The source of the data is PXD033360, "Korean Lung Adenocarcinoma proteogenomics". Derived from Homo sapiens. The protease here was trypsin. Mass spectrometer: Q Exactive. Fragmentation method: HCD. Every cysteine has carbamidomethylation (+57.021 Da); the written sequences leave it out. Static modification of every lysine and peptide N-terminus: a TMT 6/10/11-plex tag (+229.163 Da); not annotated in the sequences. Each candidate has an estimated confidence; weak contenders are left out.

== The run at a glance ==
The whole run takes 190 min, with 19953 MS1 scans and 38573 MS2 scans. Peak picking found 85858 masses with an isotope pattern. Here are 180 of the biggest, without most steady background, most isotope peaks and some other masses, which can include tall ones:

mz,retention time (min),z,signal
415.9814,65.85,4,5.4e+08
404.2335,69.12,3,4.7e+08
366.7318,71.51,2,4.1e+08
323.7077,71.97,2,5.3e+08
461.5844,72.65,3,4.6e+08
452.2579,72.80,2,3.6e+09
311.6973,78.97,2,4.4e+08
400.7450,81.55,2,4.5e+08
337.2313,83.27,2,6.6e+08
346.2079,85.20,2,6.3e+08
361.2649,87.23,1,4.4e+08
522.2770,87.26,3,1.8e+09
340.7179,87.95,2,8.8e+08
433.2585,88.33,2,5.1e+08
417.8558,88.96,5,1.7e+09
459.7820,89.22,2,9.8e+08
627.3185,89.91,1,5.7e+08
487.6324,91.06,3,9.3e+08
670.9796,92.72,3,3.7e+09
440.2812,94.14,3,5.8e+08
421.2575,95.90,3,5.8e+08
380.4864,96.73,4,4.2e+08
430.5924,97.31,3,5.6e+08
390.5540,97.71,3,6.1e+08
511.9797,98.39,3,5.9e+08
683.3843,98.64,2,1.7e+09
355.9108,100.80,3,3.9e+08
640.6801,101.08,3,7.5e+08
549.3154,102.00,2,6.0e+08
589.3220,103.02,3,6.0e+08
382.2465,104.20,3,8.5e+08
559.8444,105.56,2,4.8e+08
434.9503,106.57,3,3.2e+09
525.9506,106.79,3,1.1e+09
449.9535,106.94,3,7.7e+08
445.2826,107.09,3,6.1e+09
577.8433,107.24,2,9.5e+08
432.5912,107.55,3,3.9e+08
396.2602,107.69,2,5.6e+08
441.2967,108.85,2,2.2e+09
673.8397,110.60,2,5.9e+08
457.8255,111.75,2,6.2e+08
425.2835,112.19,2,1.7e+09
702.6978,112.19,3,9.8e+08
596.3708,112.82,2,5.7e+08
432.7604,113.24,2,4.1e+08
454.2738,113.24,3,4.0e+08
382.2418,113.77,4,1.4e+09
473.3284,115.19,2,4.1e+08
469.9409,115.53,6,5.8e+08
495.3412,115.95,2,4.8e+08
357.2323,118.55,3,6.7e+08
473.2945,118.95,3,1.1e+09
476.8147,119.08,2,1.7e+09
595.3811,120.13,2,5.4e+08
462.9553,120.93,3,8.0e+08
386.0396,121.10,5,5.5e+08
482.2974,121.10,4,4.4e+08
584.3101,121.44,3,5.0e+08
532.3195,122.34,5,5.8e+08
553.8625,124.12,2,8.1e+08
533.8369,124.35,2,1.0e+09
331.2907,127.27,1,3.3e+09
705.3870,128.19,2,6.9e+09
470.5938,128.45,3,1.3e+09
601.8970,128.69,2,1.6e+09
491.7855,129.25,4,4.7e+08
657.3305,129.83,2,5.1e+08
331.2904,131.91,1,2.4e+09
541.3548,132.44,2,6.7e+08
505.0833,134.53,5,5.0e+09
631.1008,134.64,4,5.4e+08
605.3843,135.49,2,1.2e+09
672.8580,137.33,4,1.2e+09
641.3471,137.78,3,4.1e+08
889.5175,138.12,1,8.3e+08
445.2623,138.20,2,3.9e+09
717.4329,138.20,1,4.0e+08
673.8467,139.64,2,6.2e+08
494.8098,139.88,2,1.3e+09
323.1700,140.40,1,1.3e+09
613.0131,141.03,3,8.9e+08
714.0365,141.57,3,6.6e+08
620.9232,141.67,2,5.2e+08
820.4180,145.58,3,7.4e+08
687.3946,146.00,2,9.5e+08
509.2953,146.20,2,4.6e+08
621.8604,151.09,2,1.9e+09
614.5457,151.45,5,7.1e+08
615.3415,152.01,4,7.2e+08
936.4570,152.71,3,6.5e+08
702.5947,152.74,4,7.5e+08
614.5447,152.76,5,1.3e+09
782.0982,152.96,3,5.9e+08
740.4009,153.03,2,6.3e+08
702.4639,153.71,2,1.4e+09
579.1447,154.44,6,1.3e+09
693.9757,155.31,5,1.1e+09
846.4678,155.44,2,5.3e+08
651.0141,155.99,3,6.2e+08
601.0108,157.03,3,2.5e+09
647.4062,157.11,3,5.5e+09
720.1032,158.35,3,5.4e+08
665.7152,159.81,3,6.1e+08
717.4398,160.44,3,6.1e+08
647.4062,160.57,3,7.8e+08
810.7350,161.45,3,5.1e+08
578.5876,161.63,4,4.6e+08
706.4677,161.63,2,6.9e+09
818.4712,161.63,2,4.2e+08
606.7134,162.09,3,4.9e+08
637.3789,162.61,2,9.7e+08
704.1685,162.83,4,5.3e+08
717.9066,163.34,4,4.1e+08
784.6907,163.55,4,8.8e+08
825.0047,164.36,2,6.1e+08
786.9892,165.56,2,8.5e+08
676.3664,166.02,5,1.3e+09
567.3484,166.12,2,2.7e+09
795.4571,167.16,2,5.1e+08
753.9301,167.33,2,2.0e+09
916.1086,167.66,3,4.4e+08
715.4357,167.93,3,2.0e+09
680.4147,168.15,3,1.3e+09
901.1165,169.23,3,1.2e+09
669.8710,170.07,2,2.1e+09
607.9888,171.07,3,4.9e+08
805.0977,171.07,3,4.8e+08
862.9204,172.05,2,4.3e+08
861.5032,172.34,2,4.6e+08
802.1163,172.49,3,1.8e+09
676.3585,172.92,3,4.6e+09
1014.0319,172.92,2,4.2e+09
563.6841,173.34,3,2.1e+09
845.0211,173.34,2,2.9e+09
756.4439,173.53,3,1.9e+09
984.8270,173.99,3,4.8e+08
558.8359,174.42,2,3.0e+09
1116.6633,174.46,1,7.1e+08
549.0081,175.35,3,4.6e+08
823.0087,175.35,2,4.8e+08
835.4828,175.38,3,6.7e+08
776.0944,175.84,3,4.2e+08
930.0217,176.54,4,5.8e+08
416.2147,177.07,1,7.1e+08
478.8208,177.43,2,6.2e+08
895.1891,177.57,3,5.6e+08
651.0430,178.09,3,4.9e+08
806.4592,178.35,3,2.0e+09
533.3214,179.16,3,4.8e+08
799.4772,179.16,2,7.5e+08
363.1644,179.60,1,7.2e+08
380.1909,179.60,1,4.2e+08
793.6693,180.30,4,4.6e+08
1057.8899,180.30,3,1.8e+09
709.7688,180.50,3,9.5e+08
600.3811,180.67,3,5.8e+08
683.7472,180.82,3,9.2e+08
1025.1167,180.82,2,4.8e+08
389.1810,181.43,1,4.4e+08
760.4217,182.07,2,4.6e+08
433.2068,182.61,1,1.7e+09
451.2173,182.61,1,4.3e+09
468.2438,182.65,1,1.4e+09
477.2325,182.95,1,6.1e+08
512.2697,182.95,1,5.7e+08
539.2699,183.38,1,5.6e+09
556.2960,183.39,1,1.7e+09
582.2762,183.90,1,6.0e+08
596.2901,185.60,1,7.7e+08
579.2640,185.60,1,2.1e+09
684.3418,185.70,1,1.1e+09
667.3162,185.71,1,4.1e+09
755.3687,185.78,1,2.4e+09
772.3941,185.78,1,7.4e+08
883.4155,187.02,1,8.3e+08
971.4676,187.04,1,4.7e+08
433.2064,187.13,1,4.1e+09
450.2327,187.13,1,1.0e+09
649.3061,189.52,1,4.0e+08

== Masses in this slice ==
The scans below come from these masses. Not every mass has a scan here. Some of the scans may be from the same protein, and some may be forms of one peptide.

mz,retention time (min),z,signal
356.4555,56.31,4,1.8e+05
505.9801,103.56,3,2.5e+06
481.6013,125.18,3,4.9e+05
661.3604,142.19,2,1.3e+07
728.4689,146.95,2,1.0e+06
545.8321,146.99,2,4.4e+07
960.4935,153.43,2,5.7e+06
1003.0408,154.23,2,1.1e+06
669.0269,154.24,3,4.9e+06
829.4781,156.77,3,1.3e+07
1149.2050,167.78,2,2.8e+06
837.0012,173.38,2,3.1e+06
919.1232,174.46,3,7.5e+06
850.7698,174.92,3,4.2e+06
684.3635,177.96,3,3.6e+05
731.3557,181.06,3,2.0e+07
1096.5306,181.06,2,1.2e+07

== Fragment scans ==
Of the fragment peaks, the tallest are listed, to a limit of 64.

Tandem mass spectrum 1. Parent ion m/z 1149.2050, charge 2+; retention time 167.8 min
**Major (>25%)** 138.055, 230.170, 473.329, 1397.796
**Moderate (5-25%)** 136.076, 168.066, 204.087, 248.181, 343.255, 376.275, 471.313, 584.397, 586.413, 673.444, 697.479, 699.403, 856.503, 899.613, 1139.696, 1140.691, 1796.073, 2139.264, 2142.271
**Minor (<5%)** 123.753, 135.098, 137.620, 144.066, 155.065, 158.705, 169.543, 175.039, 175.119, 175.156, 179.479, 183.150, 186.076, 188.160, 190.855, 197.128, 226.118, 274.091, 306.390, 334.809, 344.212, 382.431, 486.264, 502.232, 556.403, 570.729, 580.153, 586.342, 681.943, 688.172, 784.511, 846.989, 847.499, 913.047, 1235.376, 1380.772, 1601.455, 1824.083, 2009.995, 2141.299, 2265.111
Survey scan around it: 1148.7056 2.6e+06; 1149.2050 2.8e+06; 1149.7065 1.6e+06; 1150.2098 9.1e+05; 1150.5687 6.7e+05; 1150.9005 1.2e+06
Marked peaks: y1 376.275, y2 473.329, y3 586.413, y4 673.444, y6 899.613, b1 343.255, b2 471.313, b3 584.397, b4 697.479, b5 784.511, b10 1397.796, b10 2+ 699.403, b14 1824.083, b10-NH3 1380.772, b13-H2O 2+ 846.989, a3 556.403, precursor-H2O 2+ 1139.696, tag ion 230.170
Match: LQILSLRDNDLISLPK isolated at M+1 - near certain, 99%

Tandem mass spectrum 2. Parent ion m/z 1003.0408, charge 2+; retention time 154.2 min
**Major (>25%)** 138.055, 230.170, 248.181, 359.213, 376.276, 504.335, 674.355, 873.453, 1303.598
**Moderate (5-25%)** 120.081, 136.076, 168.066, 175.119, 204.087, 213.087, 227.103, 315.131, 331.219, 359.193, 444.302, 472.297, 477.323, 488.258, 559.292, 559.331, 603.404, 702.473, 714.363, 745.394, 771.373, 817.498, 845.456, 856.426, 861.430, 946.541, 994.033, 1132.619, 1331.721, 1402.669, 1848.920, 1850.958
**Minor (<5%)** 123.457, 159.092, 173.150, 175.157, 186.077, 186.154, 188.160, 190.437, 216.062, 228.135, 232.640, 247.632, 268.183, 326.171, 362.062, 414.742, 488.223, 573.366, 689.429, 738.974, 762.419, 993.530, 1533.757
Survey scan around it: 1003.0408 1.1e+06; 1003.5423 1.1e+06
Marked peaks: y1 376.276, y2 504.335, y3 603.404, y4 702.473, y5 817.498, y6 946.541, y7 1132.619, y9 1331.721, b1 359.213, b2 472.297, b3 559.331, b4 674.355, b5 745.394, b6 873.453, b9 1303.598, b10 1402.669, b6-NH3 856.426, a1 331.219, a2 444.302, a6 845.456, precursor-H2O 2+ 994.033, int. VQ 228.135, int. DAQ 315.131, Imm-W 159.092, tag ion 230.170
Match: EISDAQWEDVVQK - very likely, 90%

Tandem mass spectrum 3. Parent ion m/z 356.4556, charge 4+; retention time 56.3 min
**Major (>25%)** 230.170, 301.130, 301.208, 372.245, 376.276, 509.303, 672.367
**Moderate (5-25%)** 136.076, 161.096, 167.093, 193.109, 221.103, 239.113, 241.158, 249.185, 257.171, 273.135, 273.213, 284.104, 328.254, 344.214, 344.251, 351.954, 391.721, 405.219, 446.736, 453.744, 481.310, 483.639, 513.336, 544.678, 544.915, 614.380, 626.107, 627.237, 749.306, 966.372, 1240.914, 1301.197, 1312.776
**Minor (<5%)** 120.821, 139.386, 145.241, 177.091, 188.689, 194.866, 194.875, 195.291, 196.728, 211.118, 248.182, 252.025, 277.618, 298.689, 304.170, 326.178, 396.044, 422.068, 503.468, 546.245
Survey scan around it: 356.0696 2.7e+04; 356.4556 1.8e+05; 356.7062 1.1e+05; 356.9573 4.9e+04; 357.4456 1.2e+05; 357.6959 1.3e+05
Marked peaks: y1 376.276, y2 513.336, y2 2+ 257.171, y3 614.380, b1 301.208, b2 372.245, b3 509.303, b4 672.367, b5 2+ 405.219, y3-H2O 2+ 298.689, b6-H2O 2+ 446.736, a1 273.213, a2 344.251, a3 481.310, precursor-H2O 4+ 351.954, int. HT-CO 211.118, int. HT-H2O 221.103, int. HT 239.113, int. HY-CO 273.135, int. HY 301.130, Imm-Y 136.076, tag ion 230.170
Match: AAHYHTHK - near certain, 99%

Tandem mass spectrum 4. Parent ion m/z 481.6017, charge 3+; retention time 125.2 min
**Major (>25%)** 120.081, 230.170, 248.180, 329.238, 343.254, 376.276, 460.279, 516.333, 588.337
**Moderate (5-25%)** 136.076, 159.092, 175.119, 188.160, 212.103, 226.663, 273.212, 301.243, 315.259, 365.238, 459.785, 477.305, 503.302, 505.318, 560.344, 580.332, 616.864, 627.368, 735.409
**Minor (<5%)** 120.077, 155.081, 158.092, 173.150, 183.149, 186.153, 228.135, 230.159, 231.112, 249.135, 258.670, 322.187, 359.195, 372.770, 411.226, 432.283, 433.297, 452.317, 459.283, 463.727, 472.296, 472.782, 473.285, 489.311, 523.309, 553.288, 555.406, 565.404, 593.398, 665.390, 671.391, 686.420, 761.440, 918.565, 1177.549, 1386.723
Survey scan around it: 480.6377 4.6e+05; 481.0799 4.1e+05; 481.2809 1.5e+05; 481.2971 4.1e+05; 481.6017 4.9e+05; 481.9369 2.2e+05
Marked peaks: y1 376.276, y2 523.309, y3 580.332, b1 329.238, b2 460.279, b3 588.337, b4 735.409, y3-CH4SO 516.333, a1 301.243, a2 432.283, a3 560.344, Imm-F 120.081, tag ion 230.170
Match: VMQFQGM[+15.9949]K - very likely, 90%

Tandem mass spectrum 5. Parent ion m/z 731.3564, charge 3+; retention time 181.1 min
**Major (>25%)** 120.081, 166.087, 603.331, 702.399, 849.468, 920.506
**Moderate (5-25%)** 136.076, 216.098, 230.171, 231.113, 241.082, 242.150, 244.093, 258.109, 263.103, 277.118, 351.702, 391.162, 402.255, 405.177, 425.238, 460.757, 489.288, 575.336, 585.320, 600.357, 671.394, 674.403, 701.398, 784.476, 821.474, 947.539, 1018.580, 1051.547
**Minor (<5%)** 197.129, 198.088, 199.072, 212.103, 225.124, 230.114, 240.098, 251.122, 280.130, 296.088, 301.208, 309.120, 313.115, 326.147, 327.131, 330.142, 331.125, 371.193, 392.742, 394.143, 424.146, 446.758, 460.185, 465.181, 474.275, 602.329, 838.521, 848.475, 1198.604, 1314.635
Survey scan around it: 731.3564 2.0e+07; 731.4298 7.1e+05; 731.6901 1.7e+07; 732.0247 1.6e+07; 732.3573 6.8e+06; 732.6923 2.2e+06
Marked peaks: y1 166.087, b1 301.208, b2 402.255, b3 489.288, b4 603.331, b5 702.399, b6 849.468, b7 920.506, b8 1051.547, y2-H2O 277.118, y3-H2O 405.177, b4-H2O 585.320, a4 575.336, a5 674.403, a6 821.474, int. QS-H2O 198.088, int. QS 216.098, int. QE-CO 230.114, int. QE-H2O 240.098, int. QI 242.150, int. DQ 244.093, int. QE 258.109, int. FD 263.103, int. DQS-H2O 313.115, int. DQS 331.125, int. IQE 371.193, int. FDQ 391.162, int. MFD 394.143, int. AMFD 465.181, Imm-F 120.081, tag ion 230.171
Match: ATSNVFAMFDQSQIQEF - near certain, 99%

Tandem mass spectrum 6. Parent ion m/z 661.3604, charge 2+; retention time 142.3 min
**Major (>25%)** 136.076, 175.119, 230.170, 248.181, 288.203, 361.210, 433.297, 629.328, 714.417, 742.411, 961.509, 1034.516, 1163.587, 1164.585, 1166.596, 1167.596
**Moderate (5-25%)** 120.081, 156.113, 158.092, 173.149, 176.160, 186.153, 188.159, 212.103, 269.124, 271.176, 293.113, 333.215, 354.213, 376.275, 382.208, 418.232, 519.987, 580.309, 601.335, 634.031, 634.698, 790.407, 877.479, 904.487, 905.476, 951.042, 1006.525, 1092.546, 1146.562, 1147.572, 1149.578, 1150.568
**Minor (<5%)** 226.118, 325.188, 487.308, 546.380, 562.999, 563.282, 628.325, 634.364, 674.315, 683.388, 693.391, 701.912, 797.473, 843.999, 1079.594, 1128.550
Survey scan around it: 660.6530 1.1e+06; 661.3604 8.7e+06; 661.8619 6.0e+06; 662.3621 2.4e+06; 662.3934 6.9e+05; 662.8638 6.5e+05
Marked peaks: y1 175.119, y2 288.203, y4 580.309, y5 693.391, y7 904.487, y8 961.509, b1 361.210, b2 418.232, b4 629.328, b5 742.411, b6 905.476, b7 1034.516, y1-NH3 158.092, y2-NH3 271.176, y4-NH3 563.282, y6-NH3 790.407, a1 333.215, a4 601.335, a5 714.417, a6 877.479, a7 1006.525, int. PN 212.103, int. GPN 269.124, int. YE 293.113, int. PNI 325.188, int. GPNI 382.208, Imm-Y 136.076, tag ion 230.170
Match: MGPNIYELR - near certain, 99%

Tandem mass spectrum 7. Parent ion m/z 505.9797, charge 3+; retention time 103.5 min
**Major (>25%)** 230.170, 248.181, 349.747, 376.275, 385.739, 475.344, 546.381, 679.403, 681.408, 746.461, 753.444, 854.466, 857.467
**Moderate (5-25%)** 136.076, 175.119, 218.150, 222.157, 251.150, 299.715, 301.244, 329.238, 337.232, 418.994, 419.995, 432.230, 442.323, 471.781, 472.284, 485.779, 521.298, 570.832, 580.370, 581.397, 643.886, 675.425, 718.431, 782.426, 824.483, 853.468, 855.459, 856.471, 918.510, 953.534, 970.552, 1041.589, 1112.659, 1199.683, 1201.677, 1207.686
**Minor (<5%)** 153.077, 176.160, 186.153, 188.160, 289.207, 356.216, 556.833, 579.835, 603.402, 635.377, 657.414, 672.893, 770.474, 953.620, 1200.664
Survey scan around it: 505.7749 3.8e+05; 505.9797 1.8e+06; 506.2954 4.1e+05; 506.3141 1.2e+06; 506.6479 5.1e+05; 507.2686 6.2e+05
Marked peaks: y1 376.275, y2 475.344, y3 546.381, y4 675.425, y5 746.461, y7 918.510, b1 329.238, b2 442.323, b3 2+ 299.715, b5 770.474, b5 2+ 385.739, b7 970.552, b7 2+ 485.779, b8 1041.589, b8 2+ 521.298, b9 2+ 570.832, y4-H2O 657.414, b3-NH3 581.397, b5-NH3 753.444, b6-NH3 824.483, b7-NH3 953.534, a1 301.244, tag ion 230.170
Match: VLRGDAEAVK - near certain, 99%

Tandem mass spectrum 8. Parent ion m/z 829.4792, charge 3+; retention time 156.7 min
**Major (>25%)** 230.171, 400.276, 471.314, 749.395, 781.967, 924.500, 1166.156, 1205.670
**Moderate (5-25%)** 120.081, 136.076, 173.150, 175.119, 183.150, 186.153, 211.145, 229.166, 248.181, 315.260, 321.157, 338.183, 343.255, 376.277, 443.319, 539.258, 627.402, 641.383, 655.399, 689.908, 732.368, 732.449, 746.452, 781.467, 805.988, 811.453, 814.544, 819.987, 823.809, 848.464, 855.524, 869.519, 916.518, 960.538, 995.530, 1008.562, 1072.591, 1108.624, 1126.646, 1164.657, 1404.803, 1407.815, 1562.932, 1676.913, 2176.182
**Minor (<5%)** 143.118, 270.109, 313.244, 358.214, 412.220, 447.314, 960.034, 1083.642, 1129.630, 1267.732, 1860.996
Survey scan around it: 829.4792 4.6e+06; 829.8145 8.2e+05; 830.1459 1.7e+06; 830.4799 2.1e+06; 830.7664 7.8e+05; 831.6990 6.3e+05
Marked peaks: y1 175.119, y2 338.183, y4 539.258, y6 749.395, y7 848.464, y8 995.530, y9 1108.624, y10 1205.670, y11 1562.932, y11 2+ 781.967, y14 2+ 916.518, y15 2+ 960.034, y16 2+ 1008.562, y18 2+ 1072.591, b1 343.255, b2 400.276, b3 471.314, b5 655.399, b8 924.500, b9 2+ 641.383, b10 2+ 689.908, b11 2+ 746.452, b12 2+ 819.987, b13 2+ 869.519, y2-NH3 321.157, y6-NH3 732.368, a1 315.260, a3 443.319, a5 627.402, precursor-NH3 3+ 823.809, int. PI-CO 183.150, int. PI 211.145, int. PGD 270.109, int. PIF 358.214, int. PLSN 412.220, int. PSPGDK 811.453, Imm-F 120.081, Imm-Y 136.076, tag ion 230.171, y15 2+ isotope 960.538
Match: LGAPSPGDKPIFVPLSNYR - near certain, 99%

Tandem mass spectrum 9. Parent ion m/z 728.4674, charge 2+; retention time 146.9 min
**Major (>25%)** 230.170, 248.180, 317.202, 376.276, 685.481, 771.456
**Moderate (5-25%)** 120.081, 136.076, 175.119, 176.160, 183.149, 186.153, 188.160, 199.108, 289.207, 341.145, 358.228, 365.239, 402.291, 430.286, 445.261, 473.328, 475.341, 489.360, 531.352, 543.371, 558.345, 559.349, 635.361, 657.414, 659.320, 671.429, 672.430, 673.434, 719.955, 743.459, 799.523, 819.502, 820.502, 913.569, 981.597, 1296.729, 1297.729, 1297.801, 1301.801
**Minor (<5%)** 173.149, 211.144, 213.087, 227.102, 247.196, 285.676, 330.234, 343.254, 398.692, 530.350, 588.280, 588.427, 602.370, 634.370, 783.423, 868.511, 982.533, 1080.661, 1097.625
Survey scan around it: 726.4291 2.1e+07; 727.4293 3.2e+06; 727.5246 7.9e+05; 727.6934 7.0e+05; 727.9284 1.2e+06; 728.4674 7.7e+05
Marked peaks: y1 376.276, y2 475.341, y3 588.427, y4 685.481, y5 799.523, y6 913.569, b1 317.202, b2 430.286, b3 543.371, b4 657.414, b5 771.456, b6 868.511, b7 981.597, b8 1080.661, a1 289.207, a2 402.291, a5 743.459, precursor-NH3 2+ 719.955, tag ion 230.170
Match: SILNNPIVK - near certain, 99%

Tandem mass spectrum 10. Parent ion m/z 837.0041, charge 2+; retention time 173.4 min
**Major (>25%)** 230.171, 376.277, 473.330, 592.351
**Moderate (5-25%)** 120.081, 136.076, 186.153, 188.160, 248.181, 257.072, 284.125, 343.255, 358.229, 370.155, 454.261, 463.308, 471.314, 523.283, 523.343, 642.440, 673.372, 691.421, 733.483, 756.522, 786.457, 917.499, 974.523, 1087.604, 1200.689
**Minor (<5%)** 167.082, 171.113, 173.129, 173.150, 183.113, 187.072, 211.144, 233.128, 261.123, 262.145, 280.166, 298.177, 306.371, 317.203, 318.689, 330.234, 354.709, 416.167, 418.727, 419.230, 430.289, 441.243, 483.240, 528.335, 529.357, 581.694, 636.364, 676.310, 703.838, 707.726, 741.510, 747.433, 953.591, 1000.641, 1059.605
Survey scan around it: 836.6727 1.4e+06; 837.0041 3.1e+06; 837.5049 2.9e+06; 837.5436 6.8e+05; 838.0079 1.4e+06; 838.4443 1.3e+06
Marked peaks: y1 376.277, y2 473.330, y5 756.522, y7 1000.641, b1 358.229, b2 471.314, b4 673.372, b5 786.457, b6 917.499, b7 974.523, b8 1087.604, b9 1200.689, a1 330.234, a8 1059.605, tag ion 230.171
Match: QISDLMGLIPK - near certain, 99%

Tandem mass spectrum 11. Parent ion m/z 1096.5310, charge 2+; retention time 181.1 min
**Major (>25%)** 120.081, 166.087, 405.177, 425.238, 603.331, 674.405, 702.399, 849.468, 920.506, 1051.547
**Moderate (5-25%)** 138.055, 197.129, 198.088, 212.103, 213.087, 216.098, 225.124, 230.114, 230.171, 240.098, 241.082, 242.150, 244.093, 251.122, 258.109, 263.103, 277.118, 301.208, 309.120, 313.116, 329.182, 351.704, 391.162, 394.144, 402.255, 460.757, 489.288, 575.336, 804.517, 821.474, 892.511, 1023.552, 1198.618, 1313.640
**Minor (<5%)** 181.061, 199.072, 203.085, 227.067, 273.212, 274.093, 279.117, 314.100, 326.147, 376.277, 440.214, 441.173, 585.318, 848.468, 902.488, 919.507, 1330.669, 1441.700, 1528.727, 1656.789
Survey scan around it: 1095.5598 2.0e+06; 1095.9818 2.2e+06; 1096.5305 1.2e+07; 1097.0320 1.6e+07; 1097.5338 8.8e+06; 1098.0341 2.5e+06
The same neutral mass as scan 5, in a different charge state and at about the same time. Recurring here: that scan's b2, b3, b4, b5, b6, b7, b8 and y1.
Marked peaks: y1 166.087, b1 301.208, b2 402.255, b3 489.288, b4 603.331, b5 702.399, b6 849.468, b7 920.506, b8 1051.547, b9 1198.618, b10 1313.640, b11 1441.700, b12 1528.727, b13 1656.789, y2-H2O 277.118, y3-H2O 405.177, b4-H2O 585.318, b7-H2O 902.488, a1 273.212, a4 575.336, a5 674.405, a6 821.474, a7 892.511, a8 1023.552, int. QS-H2O 198.088, int. AM 203.085, int. QS 216.098, int. QE-CO 230.114, int. QE-H2O 240.098, int. QI 242.150, int. DQ 244.093, int. MF-CO 251.122, int. QE 258.109, int. FD 263.103, int. MF 279.117, int. SQI 329.182, int. FDQ 391.162, int. MFD 394.144, Imm-F 120.081, tag ion 230.171
Match: ATSNVFAMFDQSQIQEF - near certain, 99%

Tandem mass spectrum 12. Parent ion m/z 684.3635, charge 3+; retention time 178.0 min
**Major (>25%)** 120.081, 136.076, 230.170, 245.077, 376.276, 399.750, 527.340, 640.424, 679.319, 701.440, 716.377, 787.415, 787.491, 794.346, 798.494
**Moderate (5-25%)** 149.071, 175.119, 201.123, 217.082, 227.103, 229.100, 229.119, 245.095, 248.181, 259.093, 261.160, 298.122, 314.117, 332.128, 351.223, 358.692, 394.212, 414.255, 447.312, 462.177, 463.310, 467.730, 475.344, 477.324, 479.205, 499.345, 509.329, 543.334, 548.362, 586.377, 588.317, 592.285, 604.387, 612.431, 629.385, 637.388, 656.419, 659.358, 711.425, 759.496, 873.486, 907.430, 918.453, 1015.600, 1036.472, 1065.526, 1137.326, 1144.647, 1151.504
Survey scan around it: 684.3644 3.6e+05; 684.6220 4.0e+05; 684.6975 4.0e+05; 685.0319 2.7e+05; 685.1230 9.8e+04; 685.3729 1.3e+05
Marked peaks: y1 175.119, y4 479.205, y5 592.285, y6 679.319, y7 794.346, y8 907.430, y9 1036.472, y10 1151.504, b2 414.255, b3 527.340, b4 640.424, b5 787.491, b7 1015.600, b8 1144.647, y4-NH3 462.177, b3-H2O 509.329, a3 499.345, a4 612.431, a5 759.496, int. SI 201.123, int. DE-CO 217.082, int. ID 229.119, int. DE 245.077, int. IF 261.160, Imm-F 120.081, tag ion 230.170
Match: PSIIFIDEIDSLCGSR - near certain, 99%

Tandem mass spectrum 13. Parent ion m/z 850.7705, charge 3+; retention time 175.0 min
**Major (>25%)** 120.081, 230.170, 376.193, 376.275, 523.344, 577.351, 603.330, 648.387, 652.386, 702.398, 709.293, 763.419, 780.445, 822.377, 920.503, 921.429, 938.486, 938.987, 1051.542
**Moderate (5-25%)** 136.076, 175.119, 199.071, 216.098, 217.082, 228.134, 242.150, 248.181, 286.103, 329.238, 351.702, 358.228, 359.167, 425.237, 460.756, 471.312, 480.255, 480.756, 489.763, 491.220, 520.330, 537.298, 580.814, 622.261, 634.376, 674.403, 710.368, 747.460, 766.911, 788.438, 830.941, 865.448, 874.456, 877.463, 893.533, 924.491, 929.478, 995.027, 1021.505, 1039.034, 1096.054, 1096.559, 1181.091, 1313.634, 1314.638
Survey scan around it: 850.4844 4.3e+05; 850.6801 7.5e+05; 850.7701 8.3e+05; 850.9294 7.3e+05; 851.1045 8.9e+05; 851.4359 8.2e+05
Marked peaks: y1 376.275, y2 523.344, y3 652.386, y4 780.445, y5 893.533, b4 603.330, b5 702.398, b7 920.503, b8 1051.542, b10 1313.634, y3-H2O 634.376, y4-NH3 763.419, a5 674.403, Imm-F 120.081, tag ion 230.170, b10 isotope 1314.638
Match: ATSNVFAMFDQ[+0.9840]SQIQEFK - toss-up, 45%; else ATSNVFAMFDQSQ[+0.9840]IQEFK - long shot, 30%; else ATSNVFAMFDQSQIQEFK isolated at M+1 - long shot, 20%

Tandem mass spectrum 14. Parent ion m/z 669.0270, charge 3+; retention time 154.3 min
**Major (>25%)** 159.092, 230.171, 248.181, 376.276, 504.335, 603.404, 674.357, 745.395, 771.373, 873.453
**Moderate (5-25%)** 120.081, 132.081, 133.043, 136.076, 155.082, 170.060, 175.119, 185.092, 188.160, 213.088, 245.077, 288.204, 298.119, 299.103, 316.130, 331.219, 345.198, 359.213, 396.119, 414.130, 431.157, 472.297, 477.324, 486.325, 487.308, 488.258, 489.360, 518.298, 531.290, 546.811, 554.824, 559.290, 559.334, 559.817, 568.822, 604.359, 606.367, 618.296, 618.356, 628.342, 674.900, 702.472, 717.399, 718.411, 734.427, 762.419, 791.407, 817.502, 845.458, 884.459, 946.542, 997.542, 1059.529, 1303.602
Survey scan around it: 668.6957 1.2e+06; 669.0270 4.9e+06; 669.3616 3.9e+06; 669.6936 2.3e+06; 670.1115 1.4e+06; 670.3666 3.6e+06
The same neutral mass as scan 2, in a different charge state and at about the same time. The peaks in common include that scan's b6, b9, y1, y2, y3, y4, y5 and y6.
Marked peaks: y1 376.276, y2 504.335, y3 603.404, y4 702.472, y5 817.502, y6 946.542, b1 359.213, b2 472.297, b3 559.334, b4 674.357, b5 745.395, b6 873.453, b7 1059.529, b9 1303.602, y2-H2O 486.325, y2-NH3 487.308, a1 331.219, a5 717.399, a6 845.458, int. ED 245.077, int. WE-H2O 298.119, int. WE 316.130, int. WED 431.157, Imm-W 159.092, tag ion 230.171
Match: EISDAQWEDVVQK - near certain, 99%

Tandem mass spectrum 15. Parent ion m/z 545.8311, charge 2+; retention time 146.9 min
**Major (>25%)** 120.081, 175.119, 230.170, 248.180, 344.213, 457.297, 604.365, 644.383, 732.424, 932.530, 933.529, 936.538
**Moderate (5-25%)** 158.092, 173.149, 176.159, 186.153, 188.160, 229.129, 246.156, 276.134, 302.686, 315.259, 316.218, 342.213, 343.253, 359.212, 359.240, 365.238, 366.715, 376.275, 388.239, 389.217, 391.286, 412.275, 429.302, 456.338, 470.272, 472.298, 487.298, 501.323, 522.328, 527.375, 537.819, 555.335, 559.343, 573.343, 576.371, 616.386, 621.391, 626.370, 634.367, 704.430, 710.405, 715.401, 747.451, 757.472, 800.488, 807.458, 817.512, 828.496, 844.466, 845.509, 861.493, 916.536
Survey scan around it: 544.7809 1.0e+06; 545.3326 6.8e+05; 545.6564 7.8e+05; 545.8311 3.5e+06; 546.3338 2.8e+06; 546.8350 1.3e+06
Marked peaks: y1 175.119, y2 246.156, y3 359.240, y4 487.298, y5 634.367, y6 747.451, b1 344.213, b2 457.297, b3 604.365, b4 732.424, b5 845.509, b6 916.536, y1-NH3 158.092, y2-NH3 229.129, y3-NH3 342.213, y4-NH3 470.272, b4-NH3 715.401, a1 316.218, a2 429.302, a3 576.371, a4 704.430, a5 817.512, int. FQ 276.134, int. LFQ 389.217, Imm-F 120.081, tag ion 230.170
Match: NLFQLAR - near certain, 99%

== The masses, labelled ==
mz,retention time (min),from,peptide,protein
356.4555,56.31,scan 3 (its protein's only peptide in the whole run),AAHYHTHK,S100A12 (rests on one peptide)
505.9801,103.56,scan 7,VLRGDAEAVK,LGMN
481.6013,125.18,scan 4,VMQFQGM[+15.9949]K,LGMN
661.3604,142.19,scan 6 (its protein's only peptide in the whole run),MGPNIYELR,NIPSNAP1 (rests on one peptide)
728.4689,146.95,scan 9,SILNNPIVK,ZNF326
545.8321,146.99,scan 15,NLFQLAR,VPS4B
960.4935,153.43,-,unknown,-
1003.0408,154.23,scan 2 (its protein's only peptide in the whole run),EISDAQWEDVVQK,MEA1 (rests on one peptide)
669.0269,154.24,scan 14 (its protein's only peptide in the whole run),EISDAQWEDVVQK,MEA1 (rests on one peptide)
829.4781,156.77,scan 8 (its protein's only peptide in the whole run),LGAPSPGDKPIFVPLSNYR,NAPSA (rests on one peptide)
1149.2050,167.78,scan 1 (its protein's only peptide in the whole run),LQILSLRDNDLISLPK isolated at M+1,RSU1 (rests on one peptide)
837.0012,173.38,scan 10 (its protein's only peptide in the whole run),QISDLMGLIPK,UBR5 (rests on one peptide)
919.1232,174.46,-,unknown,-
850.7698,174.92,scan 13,ATSNVFAMFDQ[+0.9840]SQIQEFK (modification uncertain),MYL9 (or a close relative)
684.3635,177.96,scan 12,PSIIFIDEIDSLCGSR,VPS4B
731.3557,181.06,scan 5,ATSNVFAMFDQSQIQEF,MYL9 (or a close relative)
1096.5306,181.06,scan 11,ATSNVFAMFDQSQIQEF,MYL9 (or a close relative)

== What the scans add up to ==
- Scans 4 and 7: 2 peptides of Legumain (LGMN, Q99538). These scans cover residues 116-125 and 280-287 of its 433 residues.
- Scans 5, 11 and 13: 2 peptides of Myosin regulatory light polypeptide 9 (MYL9, P24844). These scans cover residues 18-35 of its 172 residues. Each could also come from a close relative.
- Scans 12 and 15: 2 peptides of Vacuolar protein sorting-associated protein 4B (VPS4B, O75351). These scans cover residues 218-224 and 228-243 of its 444 residues.